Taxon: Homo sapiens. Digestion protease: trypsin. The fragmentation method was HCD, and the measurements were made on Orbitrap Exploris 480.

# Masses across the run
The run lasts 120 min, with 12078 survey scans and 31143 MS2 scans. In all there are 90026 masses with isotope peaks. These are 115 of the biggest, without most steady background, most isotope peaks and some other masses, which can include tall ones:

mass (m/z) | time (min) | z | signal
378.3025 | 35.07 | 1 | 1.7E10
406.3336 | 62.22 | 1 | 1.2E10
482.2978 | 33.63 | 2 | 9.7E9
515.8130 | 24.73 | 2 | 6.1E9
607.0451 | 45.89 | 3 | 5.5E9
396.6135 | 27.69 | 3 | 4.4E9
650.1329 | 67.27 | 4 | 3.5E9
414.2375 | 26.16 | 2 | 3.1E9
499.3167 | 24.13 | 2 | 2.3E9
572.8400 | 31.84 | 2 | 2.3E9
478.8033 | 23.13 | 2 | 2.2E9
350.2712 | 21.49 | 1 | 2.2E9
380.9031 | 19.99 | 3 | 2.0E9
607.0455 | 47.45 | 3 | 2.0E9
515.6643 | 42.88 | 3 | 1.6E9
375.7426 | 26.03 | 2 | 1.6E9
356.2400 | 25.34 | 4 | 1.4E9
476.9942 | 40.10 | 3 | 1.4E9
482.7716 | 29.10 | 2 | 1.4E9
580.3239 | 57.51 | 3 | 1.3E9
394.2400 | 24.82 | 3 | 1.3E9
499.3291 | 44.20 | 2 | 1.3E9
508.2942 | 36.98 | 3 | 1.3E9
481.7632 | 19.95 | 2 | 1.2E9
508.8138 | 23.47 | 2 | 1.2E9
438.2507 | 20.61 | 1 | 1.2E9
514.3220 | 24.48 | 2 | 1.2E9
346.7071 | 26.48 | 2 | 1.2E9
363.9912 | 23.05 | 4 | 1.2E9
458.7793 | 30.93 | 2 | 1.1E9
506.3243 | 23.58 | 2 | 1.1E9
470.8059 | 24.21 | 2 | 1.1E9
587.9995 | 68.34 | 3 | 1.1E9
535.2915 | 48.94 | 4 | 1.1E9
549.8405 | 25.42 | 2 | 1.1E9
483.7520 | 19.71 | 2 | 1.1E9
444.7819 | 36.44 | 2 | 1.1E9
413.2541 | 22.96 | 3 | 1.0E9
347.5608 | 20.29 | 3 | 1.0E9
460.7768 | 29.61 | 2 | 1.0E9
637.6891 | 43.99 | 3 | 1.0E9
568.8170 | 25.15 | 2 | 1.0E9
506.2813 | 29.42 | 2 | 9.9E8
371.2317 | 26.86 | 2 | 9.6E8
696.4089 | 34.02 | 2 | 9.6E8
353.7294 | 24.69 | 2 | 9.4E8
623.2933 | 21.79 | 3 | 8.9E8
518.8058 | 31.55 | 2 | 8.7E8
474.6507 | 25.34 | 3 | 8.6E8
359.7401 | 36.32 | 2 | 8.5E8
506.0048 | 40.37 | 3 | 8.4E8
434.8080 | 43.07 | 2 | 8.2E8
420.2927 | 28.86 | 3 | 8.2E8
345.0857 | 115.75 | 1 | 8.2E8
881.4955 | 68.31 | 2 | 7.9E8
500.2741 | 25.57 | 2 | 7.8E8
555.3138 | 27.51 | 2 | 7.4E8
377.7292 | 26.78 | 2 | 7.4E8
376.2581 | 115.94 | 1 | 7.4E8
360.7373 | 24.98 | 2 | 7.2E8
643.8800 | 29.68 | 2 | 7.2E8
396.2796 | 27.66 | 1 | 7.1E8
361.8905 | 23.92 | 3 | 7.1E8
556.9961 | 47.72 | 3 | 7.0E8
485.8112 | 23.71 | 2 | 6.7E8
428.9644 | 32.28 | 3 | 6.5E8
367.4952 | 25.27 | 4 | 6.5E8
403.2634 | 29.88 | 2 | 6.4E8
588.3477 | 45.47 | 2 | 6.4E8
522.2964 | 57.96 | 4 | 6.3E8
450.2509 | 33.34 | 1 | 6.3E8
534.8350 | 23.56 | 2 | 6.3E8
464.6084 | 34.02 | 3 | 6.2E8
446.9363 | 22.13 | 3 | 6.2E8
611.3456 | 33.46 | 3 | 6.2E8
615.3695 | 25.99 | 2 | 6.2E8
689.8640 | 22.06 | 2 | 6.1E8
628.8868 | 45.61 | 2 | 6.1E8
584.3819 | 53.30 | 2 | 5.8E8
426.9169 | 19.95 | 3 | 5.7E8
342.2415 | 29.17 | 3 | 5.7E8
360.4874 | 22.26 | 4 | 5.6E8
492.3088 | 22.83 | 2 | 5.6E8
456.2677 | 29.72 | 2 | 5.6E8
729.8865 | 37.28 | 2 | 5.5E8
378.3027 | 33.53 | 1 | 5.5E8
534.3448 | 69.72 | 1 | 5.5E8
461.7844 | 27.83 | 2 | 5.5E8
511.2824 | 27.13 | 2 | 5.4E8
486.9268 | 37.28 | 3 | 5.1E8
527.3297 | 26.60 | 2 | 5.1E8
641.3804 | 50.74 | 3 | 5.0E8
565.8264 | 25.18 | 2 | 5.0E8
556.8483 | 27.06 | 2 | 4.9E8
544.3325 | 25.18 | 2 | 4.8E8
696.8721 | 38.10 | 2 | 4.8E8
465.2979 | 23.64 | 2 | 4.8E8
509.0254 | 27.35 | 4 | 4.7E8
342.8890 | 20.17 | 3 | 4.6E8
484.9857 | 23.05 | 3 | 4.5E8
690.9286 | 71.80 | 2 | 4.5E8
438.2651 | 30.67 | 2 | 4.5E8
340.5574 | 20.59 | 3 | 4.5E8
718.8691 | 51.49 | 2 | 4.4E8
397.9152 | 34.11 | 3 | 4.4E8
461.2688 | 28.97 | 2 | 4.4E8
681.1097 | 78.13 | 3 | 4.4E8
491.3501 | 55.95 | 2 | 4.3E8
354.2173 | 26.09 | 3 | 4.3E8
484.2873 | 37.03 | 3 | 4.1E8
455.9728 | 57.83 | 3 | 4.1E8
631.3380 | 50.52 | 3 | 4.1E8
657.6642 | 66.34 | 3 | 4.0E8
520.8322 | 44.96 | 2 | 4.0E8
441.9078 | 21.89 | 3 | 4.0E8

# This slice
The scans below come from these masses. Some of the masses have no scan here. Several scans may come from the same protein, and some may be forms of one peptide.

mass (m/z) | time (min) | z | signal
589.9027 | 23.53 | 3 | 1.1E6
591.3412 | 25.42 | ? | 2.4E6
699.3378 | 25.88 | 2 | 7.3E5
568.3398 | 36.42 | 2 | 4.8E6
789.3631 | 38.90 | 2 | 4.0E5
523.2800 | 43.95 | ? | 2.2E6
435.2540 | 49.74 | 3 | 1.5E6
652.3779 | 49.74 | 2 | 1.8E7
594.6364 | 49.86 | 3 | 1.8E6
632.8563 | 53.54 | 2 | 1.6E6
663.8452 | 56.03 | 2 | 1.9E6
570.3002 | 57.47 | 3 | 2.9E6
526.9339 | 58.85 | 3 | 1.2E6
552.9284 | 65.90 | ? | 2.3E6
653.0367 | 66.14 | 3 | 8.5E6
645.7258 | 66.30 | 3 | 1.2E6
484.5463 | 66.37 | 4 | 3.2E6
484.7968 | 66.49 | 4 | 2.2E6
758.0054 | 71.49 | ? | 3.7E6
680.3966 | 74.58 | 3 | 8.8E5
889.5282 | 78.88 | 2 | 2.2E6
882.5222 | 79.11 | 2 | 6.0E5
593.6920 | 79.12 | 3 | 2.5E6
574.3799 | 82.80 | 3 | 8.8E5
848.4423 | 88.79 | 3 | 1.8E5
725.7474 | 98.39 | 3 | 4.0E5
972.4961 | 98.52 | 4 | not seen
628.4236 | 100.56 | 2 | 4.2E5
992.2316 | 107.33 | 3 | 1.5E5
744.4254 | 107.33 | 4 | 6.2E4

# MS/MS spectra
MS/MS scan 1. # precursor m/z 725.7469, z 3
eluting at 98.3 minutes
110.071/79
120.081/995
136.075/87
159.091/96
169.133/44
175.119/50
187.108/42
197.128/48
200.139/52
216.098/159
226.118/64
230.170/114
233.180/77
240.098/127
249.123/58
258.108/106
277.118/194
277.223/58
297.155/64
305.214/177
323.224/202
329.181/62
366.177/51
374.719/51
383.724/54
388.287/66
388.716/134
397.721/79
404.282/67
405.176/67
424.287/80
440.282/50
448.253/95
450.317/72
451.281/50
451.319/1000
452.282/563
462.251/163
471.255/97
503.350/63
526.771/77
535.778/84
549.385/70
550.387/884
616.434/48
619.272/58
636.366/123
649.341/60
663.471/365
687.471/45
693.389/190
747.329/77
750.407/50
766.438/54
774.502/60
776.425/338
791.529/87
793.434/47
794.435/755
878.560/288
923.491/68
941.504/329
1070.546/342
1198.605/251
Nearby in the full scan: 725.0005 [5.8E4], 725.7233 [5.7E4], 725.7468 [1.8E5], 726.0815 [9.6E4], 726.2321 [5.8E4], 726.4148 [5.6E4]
Possible sequences: {"(tmtpro)-FPSGTFEQVSQLVK(tmtpro)": "99%"}
Explained peaks: {"y1": 451.319, "imm. F": 120.081, "y2": 550.387, "b5": 794.435, "b1": 452.282, "y3": 663.471, "b7": 1070.546, "b5-H2O": 776.425, "b6": 941.504, "y5": 878.560, "b8": 1198.605, "FE internal": 277.118, "b4": 693.389, "cleaved tag": 305.214, "SQ internal": 216.098, "EQ-H2O internal": 240.098, "b3": 636.366, "EQ internal": 258.108, "y4": 791.529, "a1": 424.287, "b6-H2O": 923.491, "FEQ internal": 405.176, "SQL internal": 329.181, "y4-NH3": 774.502, "PSGTFE internal": 619.272, "TF internal": 249.123, "a5": 766.438, "VS internal": 187.108}

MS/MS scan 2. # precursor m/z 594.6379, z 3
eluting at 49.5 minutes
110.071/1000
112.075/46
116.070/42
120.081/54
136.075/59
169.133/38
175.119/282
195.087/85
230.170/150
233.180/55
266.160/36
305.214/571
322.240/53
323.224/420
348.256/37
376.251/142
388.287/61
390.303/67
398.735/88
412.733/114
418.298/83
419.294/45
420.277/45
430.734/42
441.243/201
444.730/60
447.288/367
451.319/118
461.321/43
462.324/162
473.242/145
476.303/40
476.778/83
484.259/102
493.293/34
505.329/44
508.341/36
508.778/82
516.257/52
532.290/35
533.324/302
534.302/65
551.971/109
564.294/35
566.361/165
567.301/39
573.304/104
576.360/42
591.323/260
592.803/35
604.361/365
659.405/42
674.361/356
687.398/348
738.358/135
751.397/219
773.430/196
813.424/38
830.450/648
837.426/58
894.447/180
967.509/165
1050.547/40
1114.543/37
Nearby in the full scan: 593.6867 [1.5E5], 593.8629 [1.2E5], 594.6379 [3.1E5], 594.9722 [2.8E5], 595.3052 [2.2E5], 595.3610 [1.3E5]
Possible sequences: {"(tmtpro)-IDAM(ox)HGVM(ox)GPYVR": "99%"}
Explained peaks: {"imm. H": 110.071, "y8-CH4SO": 830.450, "cleaved tag": 305.214, "b3": 604.361, "y6-CH4SO": 674.361, "b4-CH4SO": 687.398, "b2": 533.324, "y1": 175.119, "y5": 591.323, "b4": 751.397, "y7-CH4SO": 773.430, "y8": 894.447, "y9-CH4SO": 967.509, "b6++": 473.242, "y6": 738.358, "p-CH4SO+++": 573.304, "y9-CH4SO++": 484.259, "b1": 418.298, "a1": 390.303, "y4": 534.302, "b5++": 444.730, "imm. Y": 136.075, "y7": 837.426, "y9++": 516.257, "a2": 505.329, "a3": 576.360, "y10-CH4SO": 1114.543}

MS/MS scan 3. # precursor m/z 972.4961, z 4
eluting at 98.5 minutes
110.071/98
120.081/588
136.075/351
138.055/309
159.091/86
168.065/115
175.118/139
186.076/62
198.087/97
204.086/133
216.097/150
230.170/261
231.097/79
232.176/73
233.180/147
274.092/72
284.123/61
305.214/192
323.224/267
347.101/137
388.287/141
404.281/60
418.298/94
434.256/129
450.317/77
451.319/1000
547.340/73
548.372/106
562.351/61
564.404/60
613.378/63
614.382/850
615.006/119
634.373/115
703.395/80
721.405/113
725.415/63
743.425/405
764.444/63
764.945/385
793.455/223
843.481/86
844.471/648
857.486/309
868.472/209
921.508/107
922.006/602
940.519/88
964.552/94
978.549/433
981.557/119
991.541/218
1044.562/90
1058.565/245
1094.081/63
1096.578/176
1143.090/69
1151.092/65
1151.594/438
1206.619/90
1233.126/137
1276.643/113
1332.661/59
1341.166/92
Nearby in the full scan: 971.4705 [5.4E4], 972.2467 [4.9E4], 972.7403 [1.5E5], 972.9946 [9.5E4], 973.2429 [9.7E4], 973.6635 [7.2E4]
Possible sequences: {"(tmtpro)-ELSSFIDK(tmtpro)GQELC(cam)ADYSENTFTEYK(tmtpro)": "99%"}
Explained peaks: {"y1": 451.319, "y2": 614.382, "y4": 844.471, "b11++": 922.006, "imm. F": 120.081, "b15++": 1151.594, "b12++": 978.549, "y3": 743.425, "b8++": 764.945, "imm. Y": 136.075, "b10++": 857.486, "b13++": 1058.565, "b9++": 793.455, "y5": 991.541, "b5": 868.472, "cleaved tag": 305.214, "b7": 1096.578, "NT internal": 216.097, "C(cam)AD internal": 347.101, "b16++": 1233.126, "b1": 434.256, "b6": 981.557, "b3": 634.373, "b17++": 1276.643, "b4": 721.405, "NT-H2O internal": 198.087, "b18++": 1341.166, "b4-H2O": 703.395, "TE internal": 231.097, "b2": 547.340, "b15-NH3++": 1143.090, "y3-H2O": 725.415, "b14++": 1094.081, "b18-NH3++": 1332.661}

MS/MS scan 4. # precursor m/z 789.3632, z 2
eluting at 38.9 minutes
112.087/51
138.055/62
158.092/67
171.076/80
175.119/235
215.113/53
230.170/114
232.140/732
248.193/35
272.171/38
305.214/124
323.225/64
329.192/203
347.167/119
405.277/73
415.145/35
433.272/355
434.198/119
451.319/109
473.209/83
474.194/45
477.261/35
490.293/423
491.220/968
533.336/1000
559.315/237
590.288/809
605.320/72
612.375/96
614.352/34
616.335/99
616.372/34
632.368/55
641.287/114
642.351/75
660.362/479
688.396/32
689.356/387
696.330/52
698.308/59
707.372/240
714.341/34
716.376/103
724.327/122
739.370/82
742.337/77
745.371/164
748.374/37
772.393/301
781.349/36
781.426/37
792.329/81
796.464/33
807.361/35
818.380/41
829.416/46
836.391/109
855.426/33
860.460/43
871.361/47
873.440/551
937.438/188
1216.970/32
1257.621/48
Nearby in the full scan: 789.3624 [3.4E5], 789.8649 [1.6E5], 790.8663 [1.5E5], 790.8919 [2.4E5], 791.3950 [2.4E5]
Possible sequences: {"(tmtpro)-QGC(triox)TM(ox)VVGSDGR": "90%"}
Explained peaks: {"y5": 491.220, "y6": 590.288, "y2": 232.140, "y9-CH4SO": 873.440, "b2": 490.293, "y7": 689.356, "b1": 433.272, "y8-CH4SO": 772.393, "y1": 175.119, "y9": 937.438, "cleaved tag": 305.214, "b4-H2O": 724.327, "y3": 347.167, "y4": 434.198, "b3": 641.287, "y8": 836.391, "y5-H2O": 473.209, "b4": 742.337, "a1": 405.277, "y1-NH3": 158.092, "y2-NH3": 215.113, "imm. R-NH3": 112.087, "b5-H2O": 871.361, "y5-NH3": 474.194, "y8-H2O": 818.380, "a4": 714.341}

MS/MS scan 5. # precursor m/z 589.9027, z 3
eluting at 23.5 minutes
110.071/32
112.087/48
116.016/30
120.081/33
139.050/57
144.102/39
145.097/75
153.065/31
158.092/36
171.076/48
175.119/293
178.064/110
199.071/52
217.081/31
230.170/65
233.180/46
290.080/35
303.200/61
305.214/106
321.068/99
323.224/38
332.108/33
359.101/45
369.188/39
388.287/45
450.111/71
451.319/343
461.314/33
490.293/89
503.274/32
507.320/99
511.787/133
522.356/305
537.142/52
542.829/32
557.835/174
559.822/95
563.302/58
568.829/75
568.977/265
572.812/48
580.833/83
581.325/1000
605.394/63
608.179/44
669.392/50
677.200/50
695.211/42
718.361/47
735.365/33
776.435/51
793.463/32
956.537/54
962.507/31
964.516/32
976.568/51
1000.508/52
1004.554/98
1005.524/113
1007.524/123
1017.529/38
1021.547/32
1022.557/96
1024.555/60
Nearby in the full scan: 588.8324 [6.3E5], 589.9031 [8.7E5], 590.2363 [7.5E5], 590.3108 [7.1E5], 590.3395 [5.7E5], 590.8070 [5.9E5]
Possible sequences: {"C(cam)C(cam)ESASEDC(cam)M(ox)AK(tmtpro)": "99%"}
Explained peaks: {"y1": 451.319, "y2": 522.356, "cleaved tag": 305.214, "b2": 321.068, "b3": 450.111, "y3-CH4SO": 605.394, "b4": 537.142, "y3": 669.392, "b6-H2O": 677.200, "b5": 608.179, "b6": 695.211}

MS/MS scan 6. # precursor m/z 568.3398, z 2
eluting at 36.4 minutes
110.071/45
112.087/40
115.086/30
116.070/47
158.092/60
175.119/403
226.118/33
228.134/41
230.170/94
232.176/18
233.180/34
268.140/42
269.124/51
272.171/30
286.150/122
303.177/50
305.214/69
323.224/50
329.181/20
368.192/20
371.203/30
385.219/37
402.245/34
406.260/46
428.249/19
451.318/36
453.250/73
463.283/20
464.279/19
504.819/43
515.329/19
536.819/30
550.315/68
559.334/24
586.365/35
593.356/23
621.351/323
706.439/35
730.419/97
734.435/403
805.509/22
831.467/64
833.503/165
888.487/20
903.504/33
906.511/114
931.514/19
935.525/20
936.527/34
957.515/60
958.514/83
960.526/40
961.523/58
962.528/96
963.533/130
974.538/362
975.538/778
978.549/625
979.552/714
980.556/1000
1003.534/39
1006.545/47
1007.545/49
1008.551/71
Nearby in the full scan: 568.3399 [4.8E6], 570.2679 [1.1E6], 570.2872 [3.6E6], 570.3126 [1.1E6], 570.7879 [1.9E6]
Possible sequences: {"(tmtpro)-TGSALVQR": "99%"}
Explained peaks: {"y1": 175.119, "b5": 734.435, "b4": 621.351, "b6": 833.503, "y2-NH3": 286.150, "y7": 730.419, "cleaved tag": 305.214, "b3": 550.315, "y1-NH3": 158.092, "y2": 303.177, "b1": 406.260, "imm. R-NH3": 112.087, "y3-NH3": 385.219, "a5": 706.439, "y5": 586.365, "y3": 402.245, "p-H2O++": 559.334, "a4": 593.356, "a6": 805.509, "b2": 463.283, "GSAL internal": 329.181, "y4": 515.329}

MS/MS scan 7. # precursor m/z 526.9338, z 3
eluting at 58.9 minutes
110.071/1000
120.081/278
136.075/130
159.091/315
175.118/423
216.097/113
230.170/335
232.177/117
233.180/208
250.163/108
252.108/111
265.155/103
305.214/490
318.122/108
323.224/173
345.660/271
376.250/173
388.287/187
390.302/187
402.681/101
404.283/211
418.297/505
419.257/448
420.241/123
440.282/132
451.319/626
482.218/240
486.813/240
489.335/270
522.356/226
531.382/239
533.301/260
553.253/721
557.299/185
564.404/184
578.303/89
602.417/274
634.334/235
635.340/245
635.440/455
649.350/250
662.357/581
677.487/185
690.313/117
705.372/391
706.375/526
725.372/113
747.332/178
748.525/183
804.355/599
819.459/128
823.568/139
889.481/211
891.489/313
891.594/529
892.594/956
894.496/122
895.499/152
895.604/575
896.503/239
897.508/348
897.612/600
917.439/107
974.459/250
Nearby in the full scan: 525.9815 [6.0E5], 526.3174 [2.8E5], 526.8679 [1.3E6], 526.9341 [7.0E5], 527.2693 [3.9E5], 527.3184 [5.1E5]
Possible sequences: {"(tmtpro)-NWGLGGHAFC(cam)R": "99%"}
Explained peaks: {"imm. H": 110.071, "y4": 553.253, "y7": 804.355, "b3": 662.357, "cleaved tag": 305.214, "b1": 419.257, "y1": 175.118, "imm. W": 159.091, "imm. F": 120.081, "y5++": 345.660, "y9": 974.459, "y3": 482.218, "b6": 889.481, "y6": 747.332, "y5": 690.313, "GGH internal": 252.108, "y2-NH3": 318.122, "y8": 917.439, "y7++": 402.681}

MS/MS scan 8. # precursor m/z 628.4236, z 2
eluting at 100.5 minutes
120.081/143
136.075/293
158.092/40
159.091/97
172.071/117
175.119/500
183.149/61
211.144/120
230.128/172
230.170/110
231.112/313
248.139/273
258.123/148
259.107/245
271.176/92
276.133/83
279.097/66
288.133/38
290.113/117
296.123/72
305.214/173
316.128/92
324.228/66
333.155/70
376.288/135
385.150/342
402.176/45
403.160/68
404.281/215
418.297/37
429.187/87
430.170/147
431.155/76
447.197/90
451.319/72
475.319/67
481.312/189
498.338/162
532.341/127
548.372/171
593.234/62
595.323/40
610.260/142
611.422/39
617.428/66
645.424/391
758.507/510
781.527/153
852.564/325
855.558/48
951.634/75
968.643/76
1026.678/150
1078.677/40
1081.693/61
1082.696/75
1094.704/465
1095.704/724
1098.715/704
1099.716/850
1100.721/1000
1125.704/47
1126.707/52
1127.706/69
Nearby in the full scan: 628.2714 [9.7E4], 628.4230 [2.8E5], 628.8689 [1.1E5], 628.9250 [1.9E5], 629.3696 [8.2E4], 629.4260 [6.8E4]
Possible sequences: {"(tmtpro)-VAGLLPLLR": "99%"}
Explained peaks: {"b5": 758.507, "y1": 175.119, "b4": 645.424, "y8": 852.564, "b1": 404.281, "y4-NH3": 481.312, "cleaved tag": 305.214, "y4": 498.338, "y7": 781.527, "a1": 376.288, "b3": 532.341, "y2-NH3": 271.176, "b7": 968.643, "b2": 475.319, "LLP internal": 324.228, "a4": 617.428, "b6": 855.558, "y1-NH3": 158.092, "y5": 611.422}

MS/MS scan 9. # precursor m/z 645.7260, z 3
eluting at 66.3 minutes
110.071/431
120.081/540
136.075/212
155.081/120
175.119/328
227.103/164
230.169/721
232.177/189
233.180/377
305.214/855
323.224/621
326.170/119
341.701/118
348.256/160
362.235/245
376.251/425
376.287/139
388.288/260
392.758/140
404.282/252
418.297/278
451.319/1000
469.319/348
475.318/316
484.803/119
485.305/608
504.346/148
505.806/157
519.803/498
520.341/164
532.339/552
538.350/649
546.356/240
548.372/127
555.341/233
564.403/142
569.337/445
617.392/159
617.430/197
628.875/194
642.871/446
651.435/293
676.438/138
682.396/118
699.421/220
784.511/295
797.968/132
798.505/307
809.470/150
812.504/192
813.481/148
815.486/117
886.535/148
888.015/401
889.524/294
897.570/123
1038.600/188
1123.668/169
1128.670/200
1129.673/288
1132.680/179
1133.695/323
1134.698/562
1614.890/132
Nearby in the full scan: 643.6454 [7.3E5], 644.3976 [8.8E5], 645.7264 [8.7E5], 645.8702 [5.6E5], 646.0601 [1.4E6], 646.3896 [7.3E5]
Possible sequences: {"(tmtpro)-RTHLPEVFLSK(tmtpro)": "99%"}
Explained peaks: {"y1": 451.319, "cleaved tag": 305.214, "y2": 538.350, "imm. F": 120.081, "b6++": 519.803, "b8++": 642.871, "b7++": 569.337, "imm. H": 110.071, "y4": 798.505, "a4": 784.511, "y3": 651.435, "b3": 699.421, "b4": 812.504, "b6": 1038.600, "y7": 1123.668, "y2-H2O": 520.341, "y5": 897.570, "PEV internal": 326.170, "b3-NH3": 682.396, "b3-NH3++": 341.701}

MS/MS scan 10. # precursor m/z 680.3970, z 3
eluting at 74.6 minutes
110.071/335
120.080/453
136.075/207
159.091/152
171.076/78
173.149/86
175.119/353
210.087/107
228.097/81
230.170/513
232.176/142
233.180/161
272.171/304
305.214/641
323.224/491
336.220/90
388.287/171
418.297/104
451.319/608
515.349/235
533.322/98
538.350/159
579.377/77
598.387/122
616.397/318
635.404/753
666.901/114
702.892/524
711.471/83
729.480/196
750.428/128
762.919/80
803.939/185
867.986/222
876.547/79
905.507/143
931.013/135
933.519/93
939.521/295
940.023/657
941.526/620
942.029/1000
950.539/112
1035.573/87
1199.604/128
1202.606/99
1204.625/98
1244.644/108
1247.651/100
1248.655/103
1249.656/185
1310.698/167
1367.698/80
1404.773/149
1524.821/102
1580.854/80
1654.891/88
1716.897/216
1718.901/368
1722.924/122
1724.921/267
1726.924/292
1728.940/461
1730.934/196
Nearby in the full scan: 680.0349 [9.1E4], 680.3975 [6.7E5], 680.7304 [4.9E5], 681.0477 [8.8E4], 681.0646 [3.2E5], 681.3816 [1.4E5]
Possible sequences: {"(tmtpro)-PITIFQERDPSK(tmtpro)": "99%"}
Explained peaks: {"y3": 635.404, "cleaved tag": 305.214, "y1": 451.319, "b9++": 702.892, "imm. F": 120.080, "b3": 616.397, "b2": 515.349, "b4": 729.480, "y8": 1310.698, "y2": 538.350, "b9": 1404.773, "y4": 750.428, "b3-H2O": 598.387, "y10": 1524.821, "y6": 1035.573, "b4-H2O": 711.471, "y10++": 762.919, "b5": 876.547}

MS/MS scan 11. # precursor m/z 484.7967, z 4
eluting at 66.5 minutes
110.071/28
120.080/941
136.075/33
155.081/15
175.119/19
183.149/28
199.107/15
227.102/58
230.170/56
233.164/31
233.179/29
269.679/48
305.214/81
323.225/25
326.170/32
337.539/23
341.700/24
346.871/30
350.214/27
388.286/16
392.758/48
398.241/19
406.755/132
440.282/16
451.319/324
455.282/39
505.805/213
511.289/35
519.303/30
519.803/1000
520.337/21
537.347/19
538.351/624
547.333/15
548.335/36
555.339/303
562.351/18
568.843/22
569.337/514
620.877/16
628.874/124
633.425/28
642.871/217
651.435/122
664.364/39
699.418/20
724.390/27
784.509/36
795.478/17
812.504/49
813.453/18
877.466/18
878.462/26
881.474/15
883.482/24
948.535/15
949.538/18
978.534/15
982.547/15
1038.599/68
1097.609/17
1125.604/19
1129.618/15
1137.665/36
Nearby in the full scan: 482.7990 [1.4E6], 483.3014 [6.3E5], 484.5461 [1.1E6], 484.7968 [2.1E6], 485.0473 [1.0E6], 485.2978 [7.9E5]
Possible sequences: {"(tmtpro)-RTHLPEVFLSK(tmtpro) with an M+1 precursor": "99%"}
Explained peaks: {"b6++": 519.803, "imm. F": 120.080, "y2": 538.351, "b7++": 569.337, "y1": 451.319, "b8++": 642.871, "b4++": 406.755, "y3": 651.435, "cleaved tag": 305.214, "b6": 1038.599, "PE internal": 227.102, "b4": 812.504, "y2++": 269.679, "b5++": 455.282, "b7": 1137.665, "a4": 784.509, "b6-NH3++": 511.289, "PEV internal": 326.170, "b6+++": 346.871, "imm. H": 110.071, "y3-H2O": 633.425, "b3++": 350.214, "b3-NH3++": 341.700, "y2-H2O": 520.337, "b3": 699.418, "b4-NH3++": 398.241, "b4-NH3": 795.478, "y5-H2O++": 440.282, "PE-CO internal": 199.107}

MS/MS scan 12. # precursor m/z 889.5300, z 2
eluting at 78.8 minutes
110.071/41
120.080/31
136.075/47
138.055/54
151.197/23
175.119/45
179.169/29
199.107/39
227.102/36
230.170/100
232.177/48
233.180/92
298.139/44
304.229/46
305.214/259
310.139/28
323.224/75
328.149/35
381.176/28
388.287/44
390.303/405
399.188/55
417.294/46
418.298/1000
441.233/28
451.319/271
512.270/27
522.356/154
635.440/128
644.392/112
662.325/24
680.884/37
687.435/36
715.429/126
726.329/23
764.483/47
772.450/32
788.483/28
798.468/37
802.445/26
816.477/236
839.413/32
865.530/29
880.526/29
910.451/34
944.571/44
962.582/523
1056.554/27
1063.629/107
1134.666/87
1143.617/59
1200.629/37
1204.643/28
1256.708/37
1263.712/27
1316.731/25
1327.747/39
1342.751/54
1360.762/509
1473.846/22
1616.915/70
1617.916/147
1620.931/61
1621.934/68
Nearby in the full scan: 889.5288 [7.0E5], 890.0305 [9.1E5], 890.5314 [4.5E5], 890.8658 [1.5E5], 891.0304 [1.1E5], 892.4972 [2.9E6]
Possible sequences: no reliable match

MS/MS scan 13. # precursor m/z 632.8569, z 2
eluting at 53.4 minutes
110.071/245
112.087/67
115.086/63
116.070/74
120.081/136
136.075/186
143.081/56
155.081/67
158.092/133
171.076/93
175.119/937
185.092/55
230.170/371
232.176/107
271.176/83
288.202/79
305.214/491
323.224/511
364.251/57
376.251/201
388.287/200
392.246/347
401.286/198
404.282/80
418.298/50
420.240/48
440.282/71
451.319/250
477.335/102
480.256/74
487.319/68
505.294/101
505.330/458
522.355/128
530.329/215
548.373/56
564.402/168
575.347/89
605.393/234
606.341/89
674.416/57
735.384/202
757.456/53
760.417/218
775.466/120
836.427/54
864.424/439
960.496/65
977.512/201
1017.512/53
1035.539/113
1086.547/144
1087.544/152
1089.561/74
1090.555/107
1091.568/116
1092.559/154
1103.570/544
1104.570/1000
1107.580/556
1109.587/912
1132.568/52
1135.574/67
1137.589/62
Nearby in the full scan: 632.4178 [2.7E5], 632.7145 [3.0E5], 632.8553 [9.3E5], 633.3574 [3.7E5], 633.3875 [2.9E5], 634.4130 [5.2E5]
Possible sequences: {"(tmtpro)-AETEELIR": "99%"}
Explained peaks: {"y1": 175.119, "cleaved tag": 305.214, "b5": 864.424, "y6": 760.417, "y4": 530.329, "b4": 735.384, "b6": 977.512, "b1": 376.251, "y3": 401.286, "y1-NH3": 158.092, "b2": 505.294, "b3": 606.341, "y2-NH3": 271.176, "y2": 288.202, "imm. R-NH3": 112.087, "a5": 836.427}

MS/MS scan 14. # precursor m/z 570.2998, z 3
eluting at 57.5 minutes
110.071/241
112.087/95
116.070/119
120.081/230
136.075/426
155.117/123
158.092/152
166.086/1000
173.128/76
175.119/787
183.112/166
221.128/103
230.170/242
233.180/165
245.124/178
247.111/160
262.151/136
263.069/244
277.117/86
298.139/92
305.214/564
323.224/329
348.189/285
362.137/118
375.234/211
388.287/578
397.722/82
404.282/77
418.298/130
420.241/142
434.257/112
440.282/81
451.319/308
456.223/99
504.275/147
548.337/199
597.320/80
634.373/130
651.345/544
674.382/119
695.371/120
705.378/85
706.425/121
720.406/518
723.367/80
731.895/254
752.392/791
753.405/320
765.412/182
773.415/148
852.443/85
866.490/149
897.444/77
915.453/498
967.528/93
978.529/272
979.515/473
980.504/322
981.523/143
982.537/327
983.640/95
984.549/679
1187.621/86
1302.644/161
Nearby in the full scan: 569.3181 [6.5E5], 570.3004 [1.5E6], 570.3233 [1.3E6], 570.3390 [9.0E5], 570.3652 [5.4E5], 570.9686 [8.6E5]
Possible sequences: {"VM(ox)DK(tmtpro)YTFELSR": "99%"}
Explained peaks: {"y6": 752.392, "y1": 175.119, "cleaved tag": 305.214, "y5": 651.345, "y7": 915.453, "imm. Y": 136.075, "y9++": 731.895, "imm. F": 120.081, "y3": 375.234, "y2-NH3": 245.124, "b2-CH4SO": 183.112, "b2": 247.111, "y1-NH3": 158.092, "y4": 504.275, "y2": 262.151, "M(ox)DK(tmtpro) internal": 695.371, "y8++": 674.382, "b3": 362.137, "imm. R-NH3": 112.087, "b3-CH4SO": 298.139, "b4++": 397.722, "y7-H2O": 897.444}

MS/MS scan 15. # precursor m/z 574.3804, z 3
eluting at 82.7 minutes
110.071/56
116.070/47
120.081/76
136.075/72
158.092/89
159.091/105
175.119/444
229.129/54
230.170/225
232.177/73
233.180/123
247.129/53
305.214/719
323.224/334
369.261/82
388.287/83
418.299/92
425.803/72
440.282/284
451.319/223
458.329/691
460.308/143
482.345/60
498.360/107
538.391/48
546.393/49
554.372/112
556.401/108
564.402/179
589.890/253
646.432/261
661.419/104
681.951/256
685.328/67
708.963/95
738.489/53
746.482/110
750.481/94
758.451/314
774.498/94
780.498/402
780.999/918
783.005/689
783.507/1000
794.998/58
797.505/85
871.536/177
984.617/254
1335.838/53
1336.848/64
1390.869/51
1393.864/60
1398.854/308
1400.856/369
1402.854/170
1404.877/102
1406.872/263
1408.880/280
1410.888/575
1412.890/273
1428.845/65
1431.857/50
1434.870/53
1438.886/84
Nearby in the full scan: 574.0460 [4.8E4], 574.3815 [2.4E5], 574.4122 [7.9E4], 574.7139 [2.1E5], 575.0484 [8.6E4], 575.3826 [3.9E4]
Possible sequences: {"(tmtpro)-K(tmtpro)LLGSALALAR": "99%"}
Explained peaks: {"cleaved tag": 305.214, "y1": 175.119, "y8": 758.451, "b7++": 646.432, "b8++": 681.951, "y10": 984.617, "b6++": 589.890, "y9": 871.536, "b5++": 554.372, "y1-NH3": 158.092, "b1++": 369.261, "b2++": 425.803, "b3++": 482.345, "y2-NH3": 229.129, "b9++": 738.489}

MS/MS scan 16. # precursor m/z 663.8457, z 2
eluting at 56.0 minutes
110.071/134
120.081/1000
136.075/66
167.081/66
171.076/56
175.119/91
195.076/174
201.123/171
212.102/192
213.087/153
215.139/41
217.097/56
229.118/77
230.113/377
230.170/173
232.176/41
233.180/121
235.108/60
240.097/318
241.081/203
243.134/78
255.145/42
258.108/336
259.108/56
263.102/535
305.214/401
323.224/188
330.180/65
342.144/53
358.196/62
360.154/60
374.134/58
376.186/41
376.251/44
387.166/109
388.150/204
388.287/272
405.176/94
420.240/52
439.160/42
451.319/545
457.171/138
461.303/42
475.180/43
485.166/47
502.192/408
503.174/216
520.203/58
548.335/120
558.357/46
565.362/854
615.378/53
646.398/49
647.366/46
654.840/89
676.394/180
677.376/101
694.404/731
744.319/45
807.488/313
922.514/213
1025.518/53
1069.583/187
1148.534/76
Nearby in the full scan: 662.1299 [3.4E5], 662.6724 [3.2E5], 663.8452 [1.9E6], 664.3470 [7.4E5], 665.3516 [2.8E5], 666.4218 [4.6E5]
Possible sequences: {"QEFDLENK(tmtpro)": "99%"}
Explained peaks: {"imm. F": 120.081, "y2": 565.362, "y3": 694.404, "y1": 451.319, "FD internal": 263.102, "b4-H2O": 502.192, "cleaved tag": 305.214, "a2": 230.113, "b2": 258.108, "b2-H2O": 240.097, "y4": 807.488, "b4-NH3": 503.174, "y5": 922.514, "b3-NH3": 388.150, "b2-NH3": 241.081, "y6": 1069.583, "y3-H2O": 676.394, "DL-CO internal": 201.123, "y2-NH3": 548.335, "b3-H2O": 387.166, "y3-NH3": 677.376, "b3": 405.176, "p-H2O++": 654.840, "LE internal": 243.134, "DL internal": 229.118, "FD-CO internal": 235.108, "b4": 520.203, "b6-H2O": 744.319, "FDL internal": 376.186, "LE-CO internal": 215.139}

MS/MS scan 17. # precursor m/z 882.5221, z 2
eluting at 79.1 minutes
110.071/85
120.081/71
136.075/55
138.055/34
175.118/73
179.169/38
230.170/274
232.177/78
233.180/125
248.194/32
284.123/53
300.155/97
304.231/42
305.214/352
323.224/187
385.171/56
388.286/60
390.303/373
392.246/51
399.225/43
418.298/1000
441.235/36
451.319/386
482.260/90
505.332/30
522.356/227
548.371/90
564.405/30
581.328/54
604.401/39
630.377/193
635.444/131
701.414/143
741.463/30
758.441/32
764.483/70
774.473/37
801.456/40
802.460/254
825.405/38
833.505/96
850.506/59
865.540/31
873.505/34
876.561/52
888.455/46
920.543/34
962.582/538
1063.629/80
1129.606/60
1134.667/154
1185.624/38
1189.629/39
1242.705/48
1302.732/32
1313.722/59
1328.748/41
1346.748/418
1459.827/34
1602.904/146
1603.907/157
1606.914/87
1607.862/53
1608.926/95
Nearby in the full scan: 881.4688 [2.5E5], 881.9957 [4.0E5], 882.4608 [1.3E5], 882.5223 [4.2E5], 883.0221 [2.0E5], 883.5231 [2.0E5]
Possible sequences: {"(tmtpro)-LPDATPTELAK(tmtpro)": "99%"}
Explained peaks: {"b1": 418.298, "y6": 962.582, "y10": 1346.748, "y1": 451.319, "a1": 390.303, "cleaved tag": 305.214, "b5": 802.460, "y2": 522.356, "b3": 630.377, "y8": 1134.667, "b4": 701.414, "y3": 635.444, "TPT internal": 300.155, "y7": 1063.629, "y4": 764.483, "b8": 1129.606, "b10": 1313.722, "PDAT internal": 385.171, "PDA internal": 284.123, "PTEL internal": 441.235, "y2-NH3": 505.332}

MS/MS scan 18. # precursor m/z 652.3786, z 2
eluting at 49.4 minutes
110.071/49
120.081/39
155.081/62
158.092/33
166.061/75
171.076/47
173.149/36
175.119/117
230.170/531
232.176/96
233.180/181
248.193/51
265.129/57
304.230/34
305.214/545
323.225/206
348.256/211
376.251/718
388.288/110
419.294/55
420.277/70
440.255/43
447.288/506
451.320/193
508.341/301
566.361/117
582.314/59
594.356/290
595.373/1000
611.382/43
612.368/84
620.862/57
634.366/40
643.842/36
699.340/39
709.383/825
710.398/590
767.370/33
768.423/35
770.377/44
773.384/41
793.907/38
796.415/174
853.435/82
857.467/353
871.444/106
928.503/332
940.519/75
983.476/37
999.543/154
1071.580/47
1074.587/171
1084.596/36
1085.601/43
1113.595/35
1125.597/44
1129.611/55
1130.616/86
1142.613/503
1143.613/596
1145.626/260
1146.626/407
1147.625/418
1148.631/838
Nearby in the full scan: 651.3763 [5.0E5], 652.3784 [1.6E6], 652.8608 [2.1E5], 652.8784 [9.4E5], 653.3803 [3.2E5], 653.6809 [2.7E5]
Possible sequences: {"(tmtpro)-AAFN(deam)SGK(tmtpro)": "99%"}
Explained peaks: {"y3": 595.373, "b4": 709.383, "b1": 376.251, "y4": 710.398, "cleaved tag": 305.214, "b2": 447.288, "y5": 857.467, "y6": 928.503, "y2": 508.341, "b3": 594.356, "a1": 348.256, "y1": 451.320, "b5": 796.415, "a3": 566.361, "b6": 853.435, "a2": 419.294, "imm. F": 120.081, "a5": 768.423}

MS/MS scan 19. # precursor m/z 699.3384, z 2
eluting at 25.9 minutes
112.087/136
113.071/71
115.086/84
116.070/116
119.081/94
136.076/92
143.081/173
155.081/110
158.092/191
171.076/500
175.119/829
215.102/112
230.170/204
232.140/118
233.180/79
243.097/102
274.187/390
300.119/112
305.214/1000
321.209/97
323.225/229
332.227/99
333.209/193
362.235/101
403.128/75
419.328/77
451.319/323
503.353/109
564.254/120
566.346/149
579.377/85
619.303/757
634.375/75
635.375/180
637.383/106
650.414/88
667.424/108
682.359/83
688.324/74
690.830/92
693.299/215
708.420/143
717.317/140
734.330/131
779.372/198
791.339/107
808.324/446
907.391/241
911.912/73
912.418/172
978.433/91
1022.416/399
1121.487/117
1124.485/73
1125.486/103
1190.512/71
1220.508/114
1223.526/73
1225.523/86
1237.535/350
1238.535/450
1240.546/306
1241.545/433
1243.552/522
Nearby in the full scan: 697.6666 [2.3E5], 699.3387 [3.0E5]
Possible sequences: {"(tmtpro)-TEEDSEEVR": "60%", "something unlisted": "40%"}
Explained peaks: {"cleaved tag": 305.214, "y1": 175.119, "y5": 619.303, "y2": 274.187, "b4": 779.372, "y1-NH3": 158.092, "imm. R-NH3": 112.087, "y6": 734.330, "p-NH3++": 690.830, "b7": 1124.485}

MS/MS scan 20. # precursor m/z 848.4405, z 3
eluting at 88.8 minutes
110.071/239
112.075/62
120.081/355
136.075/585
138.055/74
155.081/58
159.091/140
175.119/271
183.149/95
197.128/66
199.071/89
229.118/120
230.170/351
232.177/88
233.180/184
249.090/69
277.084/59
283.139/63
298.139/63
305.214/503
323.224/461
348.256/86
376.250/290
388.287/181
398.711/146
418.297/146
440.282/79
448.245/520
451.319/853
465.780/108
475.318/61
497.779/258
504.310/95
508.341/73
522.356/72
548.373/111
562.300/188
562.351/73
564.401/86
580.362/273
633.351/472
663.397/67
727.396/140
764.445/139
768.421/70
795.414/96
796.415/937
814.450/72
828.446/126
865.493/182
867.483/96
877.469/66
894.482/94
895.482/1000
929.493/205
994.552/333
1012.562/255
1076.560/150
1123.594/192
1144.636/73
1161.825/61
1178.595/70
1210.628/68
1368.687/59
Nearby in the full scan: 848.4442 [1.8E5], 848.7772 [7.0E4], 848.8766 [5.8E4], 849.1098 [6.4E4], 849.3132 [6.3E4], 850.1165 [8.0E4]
Possible sequences: {"(tmtpro)-AGAEYVVESTGVFTTM(ox)EK(tmtpro)": "99%"}
Explained peaks: {"b6": 895.482, "b5": 796.415, "y1": 451.319, "imm. Y": 136.075, "cleaved tag": 305.214, "b4": 633.351, "imm. F": 120.081, "b7": 994.552, "b1": 376.250, "y2": 580.362, "y6-CH4SO": 1012.562, "y5": 929.493, "b8": 1123.594, "y5-CH4SO": 865.493, "y6": 1076.560, "y3": 727.396, "y4-CH4SO": 764.445, "y4": 828.446, "VE internal": 229.118, "a6": 867.483, "b3": 504.310, "a1": 348.256, "y2-H2O": 562.351, "a5": 768.421, "TM(ox) internal": 249.090, "b9": 1210.628, "y3-CH4SO": 663.397, "b6-H2O": 877.469, "b11": 1368.687, "M(ox)E internal": 277.084}

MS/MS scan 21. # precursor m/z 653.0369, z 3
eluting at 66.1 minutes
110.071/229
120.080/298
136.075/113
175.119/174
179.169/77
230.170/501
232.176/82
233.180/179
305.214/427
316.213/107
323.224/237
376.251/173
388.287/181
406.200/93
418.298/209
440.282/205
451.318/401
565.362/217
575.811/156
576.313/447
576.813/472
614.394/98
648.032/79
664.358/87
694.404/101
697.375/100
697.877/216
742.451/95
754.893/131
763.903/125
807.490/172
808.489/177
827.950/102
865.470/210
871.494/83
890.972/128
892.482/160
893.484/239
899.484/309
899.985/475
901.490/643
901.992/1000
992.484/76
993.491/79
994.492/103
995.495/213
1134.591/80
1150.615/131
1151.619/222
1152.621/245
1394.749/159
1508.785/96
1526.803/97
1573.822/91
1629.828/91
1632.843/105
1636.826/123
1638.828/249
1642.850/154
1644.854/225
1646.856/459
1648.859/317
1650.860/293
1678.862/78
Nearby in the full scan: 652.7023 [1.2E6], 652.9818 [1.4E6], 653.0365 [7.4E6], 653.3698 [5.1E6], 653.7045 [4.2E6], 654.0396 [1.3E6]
Relative to scan 16, the neutral mass is about 630.41 Da heavier. The peaks in common include scan 16's y1, y2, y3 and y4. Moved by the same mass: that scan's b4 to 1150.615 (b7 here).
Possible sequences: {"(tmtpro)-LGRQEFDLENK(tmtpro)": "99%"}
Explained peaks: {"cleaved tag": 305.214, "y1": 451.318, "imm. F": 120.080, "y2": 565.362, "b1": 418.298, "y4 isotope": 808.489, "y4": 807.490, "b7++": 575.811, "b7": 1150.615, "b3++": 316.213, "y3": 694.404, "b3-NH3": 614.394, "b4-NH3": 742.451, "b5-NH3": 871.494}

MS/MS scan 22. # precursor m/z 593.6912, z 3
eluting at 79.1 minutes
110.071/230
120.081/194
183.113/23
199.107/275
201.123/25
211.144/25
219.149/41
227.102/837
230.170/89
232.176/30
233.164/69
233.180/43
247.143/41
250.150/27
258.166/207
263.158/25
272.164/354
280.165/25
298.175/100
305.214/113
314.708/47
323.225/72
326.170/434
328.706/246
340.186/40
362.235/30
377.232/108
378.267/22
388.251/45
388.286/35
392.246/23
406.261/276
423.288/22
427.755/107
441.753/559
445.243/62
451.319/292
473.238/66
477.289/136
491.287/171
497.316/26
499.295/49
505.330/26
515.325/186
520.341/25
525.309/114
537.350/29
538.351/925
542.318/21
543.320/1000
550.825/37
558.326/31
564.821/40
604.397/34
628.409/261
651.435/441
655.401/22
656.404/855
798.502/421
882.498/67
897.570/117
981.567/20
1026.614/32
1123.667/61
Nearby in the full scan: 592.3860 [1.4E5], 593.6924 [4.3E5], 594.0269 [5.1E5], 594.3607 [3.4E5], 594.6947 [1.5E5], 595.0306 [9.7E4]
Against scan 9, the neutral mass is about 156.10 Da lighter. Recurring here: that scan's y1, y2, y3, y4, y5 and y7. Shifted by that mass, divided by the ion's charge: scan 9's b3 to 543.320 (b2 here), b4 to 656.404 (b3 here), b6 to 882.498 (b5 here), b6++ to 441.753 (b5++ here), b7++ to 491.287 (b6++ here).
Possible sequences: {"(tmtpro)-THLPEVFLSK(tmtpro)": "99%"}
Explained peaks: {"b2": 543.320, "y2": 538.351, "b3": 656.404, "PE internal": 227.102, "b5++": 441.753, "y3": 651.435, "PEV internal": 326.170, "y4": 798.502, "b2++": 272.164, "y1": 451.319, "b1": 406.261, "PE-CO internal": 199.107, "a3": 628.409, "b3++": 328.706, "imm. H": 110.071, "imm. F": 120.081, "a2": 515.325, "b6++": 491.287, "y5": 897.570, "b2-H2O": 525.309, "cleaved tag": 305.214, "b4++": 377.232, "b5": 882.498, "PEVF internal": 473.238, "y7": 1123.667, "VF-CO internal": 219.149, "VF internal": 247.143, "LPE internal": 340.186, "b7++": 564.821, "y6": 1026.614, "LP internal": 211.144, "LS internal": 201.123, "y2-H2O": 520.341, "b2-H2O++": 263.158, "LS-H2O internal": 183.113, "a1": 378.267, "b6": 981.567}

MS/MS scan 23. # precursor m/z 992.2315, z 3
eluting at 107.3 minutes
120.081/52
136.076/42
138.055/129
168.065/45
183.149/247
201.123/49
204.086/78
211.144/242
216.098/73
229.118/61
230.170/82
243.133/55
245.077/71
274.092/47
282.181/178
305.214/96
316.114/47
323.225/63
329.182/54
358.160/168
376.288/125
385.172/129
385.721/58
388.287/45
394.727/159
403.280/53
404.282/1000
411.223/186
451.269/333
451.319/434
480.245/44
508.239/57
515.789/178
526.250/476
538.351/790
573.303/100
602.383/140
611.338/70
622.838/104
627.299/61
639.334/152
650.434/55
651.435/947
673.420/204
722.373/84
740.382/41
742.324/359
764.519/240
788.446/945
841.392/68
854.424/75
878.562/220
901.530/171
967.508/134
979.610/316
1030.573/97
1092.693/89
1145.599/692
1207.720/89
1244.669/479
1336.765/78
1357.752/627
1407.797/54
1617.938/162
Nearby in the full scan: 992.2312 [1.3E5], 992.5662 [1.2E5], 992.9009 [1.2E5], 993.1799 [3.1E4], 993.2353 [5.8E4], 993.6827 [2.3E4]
Possible sequences: {"(tmtpro)-VPTADLEDVLPLAEDITNILSK(tmtpro)": "99%"}
Explained peaks: {"b1": 404.282, "y3": 651.435, "b5": 788.446, "y2": 538.351, "b8": 1145.599, "b10": 1357.752, "b9": 1244.669, "PLAED internal": 526.250, "y1": 451.319, "y6": 979.610, "LP-CO internal": 183.149, "LP internal": 211.144, "y4": 764.519, "y5": 878.562, "b4": 673.420, "PLAE internal": 411.223, "PLA internal": 282.181, "b6": 901.530, "DLE internal": 358.160, "y12": 1617.938, "PLAEDI internal": 639.334, "b3": 602.383, "PTAD internal": 385.172, "a1": 376.288, "b7": 1030.573, "cleaved tag": 305.214, "y8": 1207.720, "y7": 1092.693, "y9": 1336.765, "TN internal": 216.098, "ED internal": 245.077, "PTADLE internal": 627.299, "DL internal": 229.118, "LE internal": 243.133, "ITN internal": 329.182, "y10": 1407.797, "LS internal": 201.123, "AED internal": 316.114}

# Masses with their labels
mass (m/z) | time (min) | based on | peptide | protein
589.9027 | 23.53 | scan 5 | C(cam)C(cam)ESASEDC(cam)M(ox)AK(tmtpro) | GC
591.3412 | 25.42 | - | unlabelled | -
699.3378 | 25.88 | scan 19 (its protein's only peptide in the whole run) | (tmtpro)-TEEDSEEVR (uncertain) | CDC37, if the peptide is right (rests on one peptide)
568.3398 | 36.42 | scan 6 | (tmtpro)-TGSALVQR | PML
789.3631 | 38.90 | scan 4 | (tmtpro)-QGC(triox)TM(ox)VVGSDGR | PGM5
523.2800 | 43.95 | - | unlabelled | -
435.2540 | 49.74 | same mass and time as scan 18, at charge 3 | (tmtpro)-AAFN(deam)SGK(tmtpro) | GAPDH
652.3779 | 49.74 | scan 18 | (tmtpro)-AAFN(deam)SGK(tmtpro) | GAPDH
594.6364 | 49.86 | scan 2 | (tmtpro)-IDAM(ox)HGVM(ox)GPYVR | PGM5
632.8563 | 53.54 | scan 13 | (tmtpro)-AETEELIR | PML
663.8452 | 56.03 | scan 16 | QEFDLENK(tmtpro) | PGM5
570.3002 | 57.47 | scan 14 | VM(ox)DK(tmtpro)YTFELSR | GC
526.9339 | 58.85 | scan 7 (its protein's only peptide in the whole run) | (tmtpro)-NWGLGGHAFC(cam)R | F12 (rests on one peptide)
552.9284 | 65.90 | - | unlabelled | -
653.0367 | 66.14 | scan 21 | (tmtpro)-LGRQEFDLENK(tmtpro) | PGM5
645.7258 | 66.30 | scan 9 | (tmtpro)-RTHLPEVFLSK(tmtpro) | GC
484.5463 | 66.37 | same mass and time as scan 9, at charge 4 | (tmtpro)-RTHLPEVFLSK(tmtpro) | GC
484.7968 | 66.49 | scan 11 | (tmtpro)-RTHLPEVFLSK(tmtpro) with an M+1 precursor | GC
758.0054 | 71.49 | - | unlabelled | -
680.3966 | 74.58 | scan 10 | (tmtpro)-PITIFQERDPSK(tmtpro) | GAPDH
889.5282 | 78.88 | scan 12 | unlabelled | -
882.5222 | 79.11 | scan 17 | (tmtpro)-LPDATPTELAK(tmtpro) | GC
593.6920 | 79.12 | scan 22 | (tmtpro)-THLPEVFLSK(tmtpro) | GC
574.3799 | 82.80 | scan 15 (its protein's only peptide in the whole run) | (tmtpro)-K(tmtpro)LLGSALALAR | CYBB (rests on one peptide)
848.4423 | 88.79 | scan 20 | (tmtpro)-AGAEYVVESTGVFTTM(ox)EK(tmtpro) | GAPDH
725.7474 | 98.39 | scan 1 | (tmtpro)-FPSGTFEQVSQLVK(tmtpro) | GC
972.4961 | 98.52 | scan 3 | (tmtpro)-ELSSFIDK(tmtpro)GQELC(cam)ADYSENTFTEYK(tmtpro) | GC
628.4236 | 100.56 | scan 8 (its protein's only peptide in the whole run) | (tmtpro)-VAGLLPLLR | STAB1 (rests on one peptide)
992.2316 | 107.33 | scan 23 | (tmtpro)-VPTADLEDVLPLAEDITNILSK(tmtpro) | GC
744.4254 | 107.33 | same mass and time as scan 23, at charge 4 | (tmtpro)-VPTADLEDVLPLAEDITNILSK(tmtpro) | GC

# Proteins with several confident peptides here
- Scans 1, 3, 5, 9, 11, 14, 17, 22 and 23: 8 peptides of Vitamin D-binding protein (GC, P02774). These scans cover residues 52-65, 243-276, 342-363, 395-419 and 430-440 of its 474 residues.
- Scans 2, 4, 16 and 21: 4 peptides of Phosphoglucomutase-like protein 5 (PGM5, Q15124). These scans cover residues 58-69, 175-185 and 227-239 of its 567 residues.
- Scans 6 and 13: 2 peptides of Protein PML (PML, P29590). These scans cover residues 273-280 and 328-335 of its 882 residues.
- Scans 10, 18 and 20: 3 peptides of Glyceraldehyde-3-phosphate dehydrogenase (GAPDH, P04406). These scans cover residues 21-27, 73-84 and 90-107 of its 335 residues.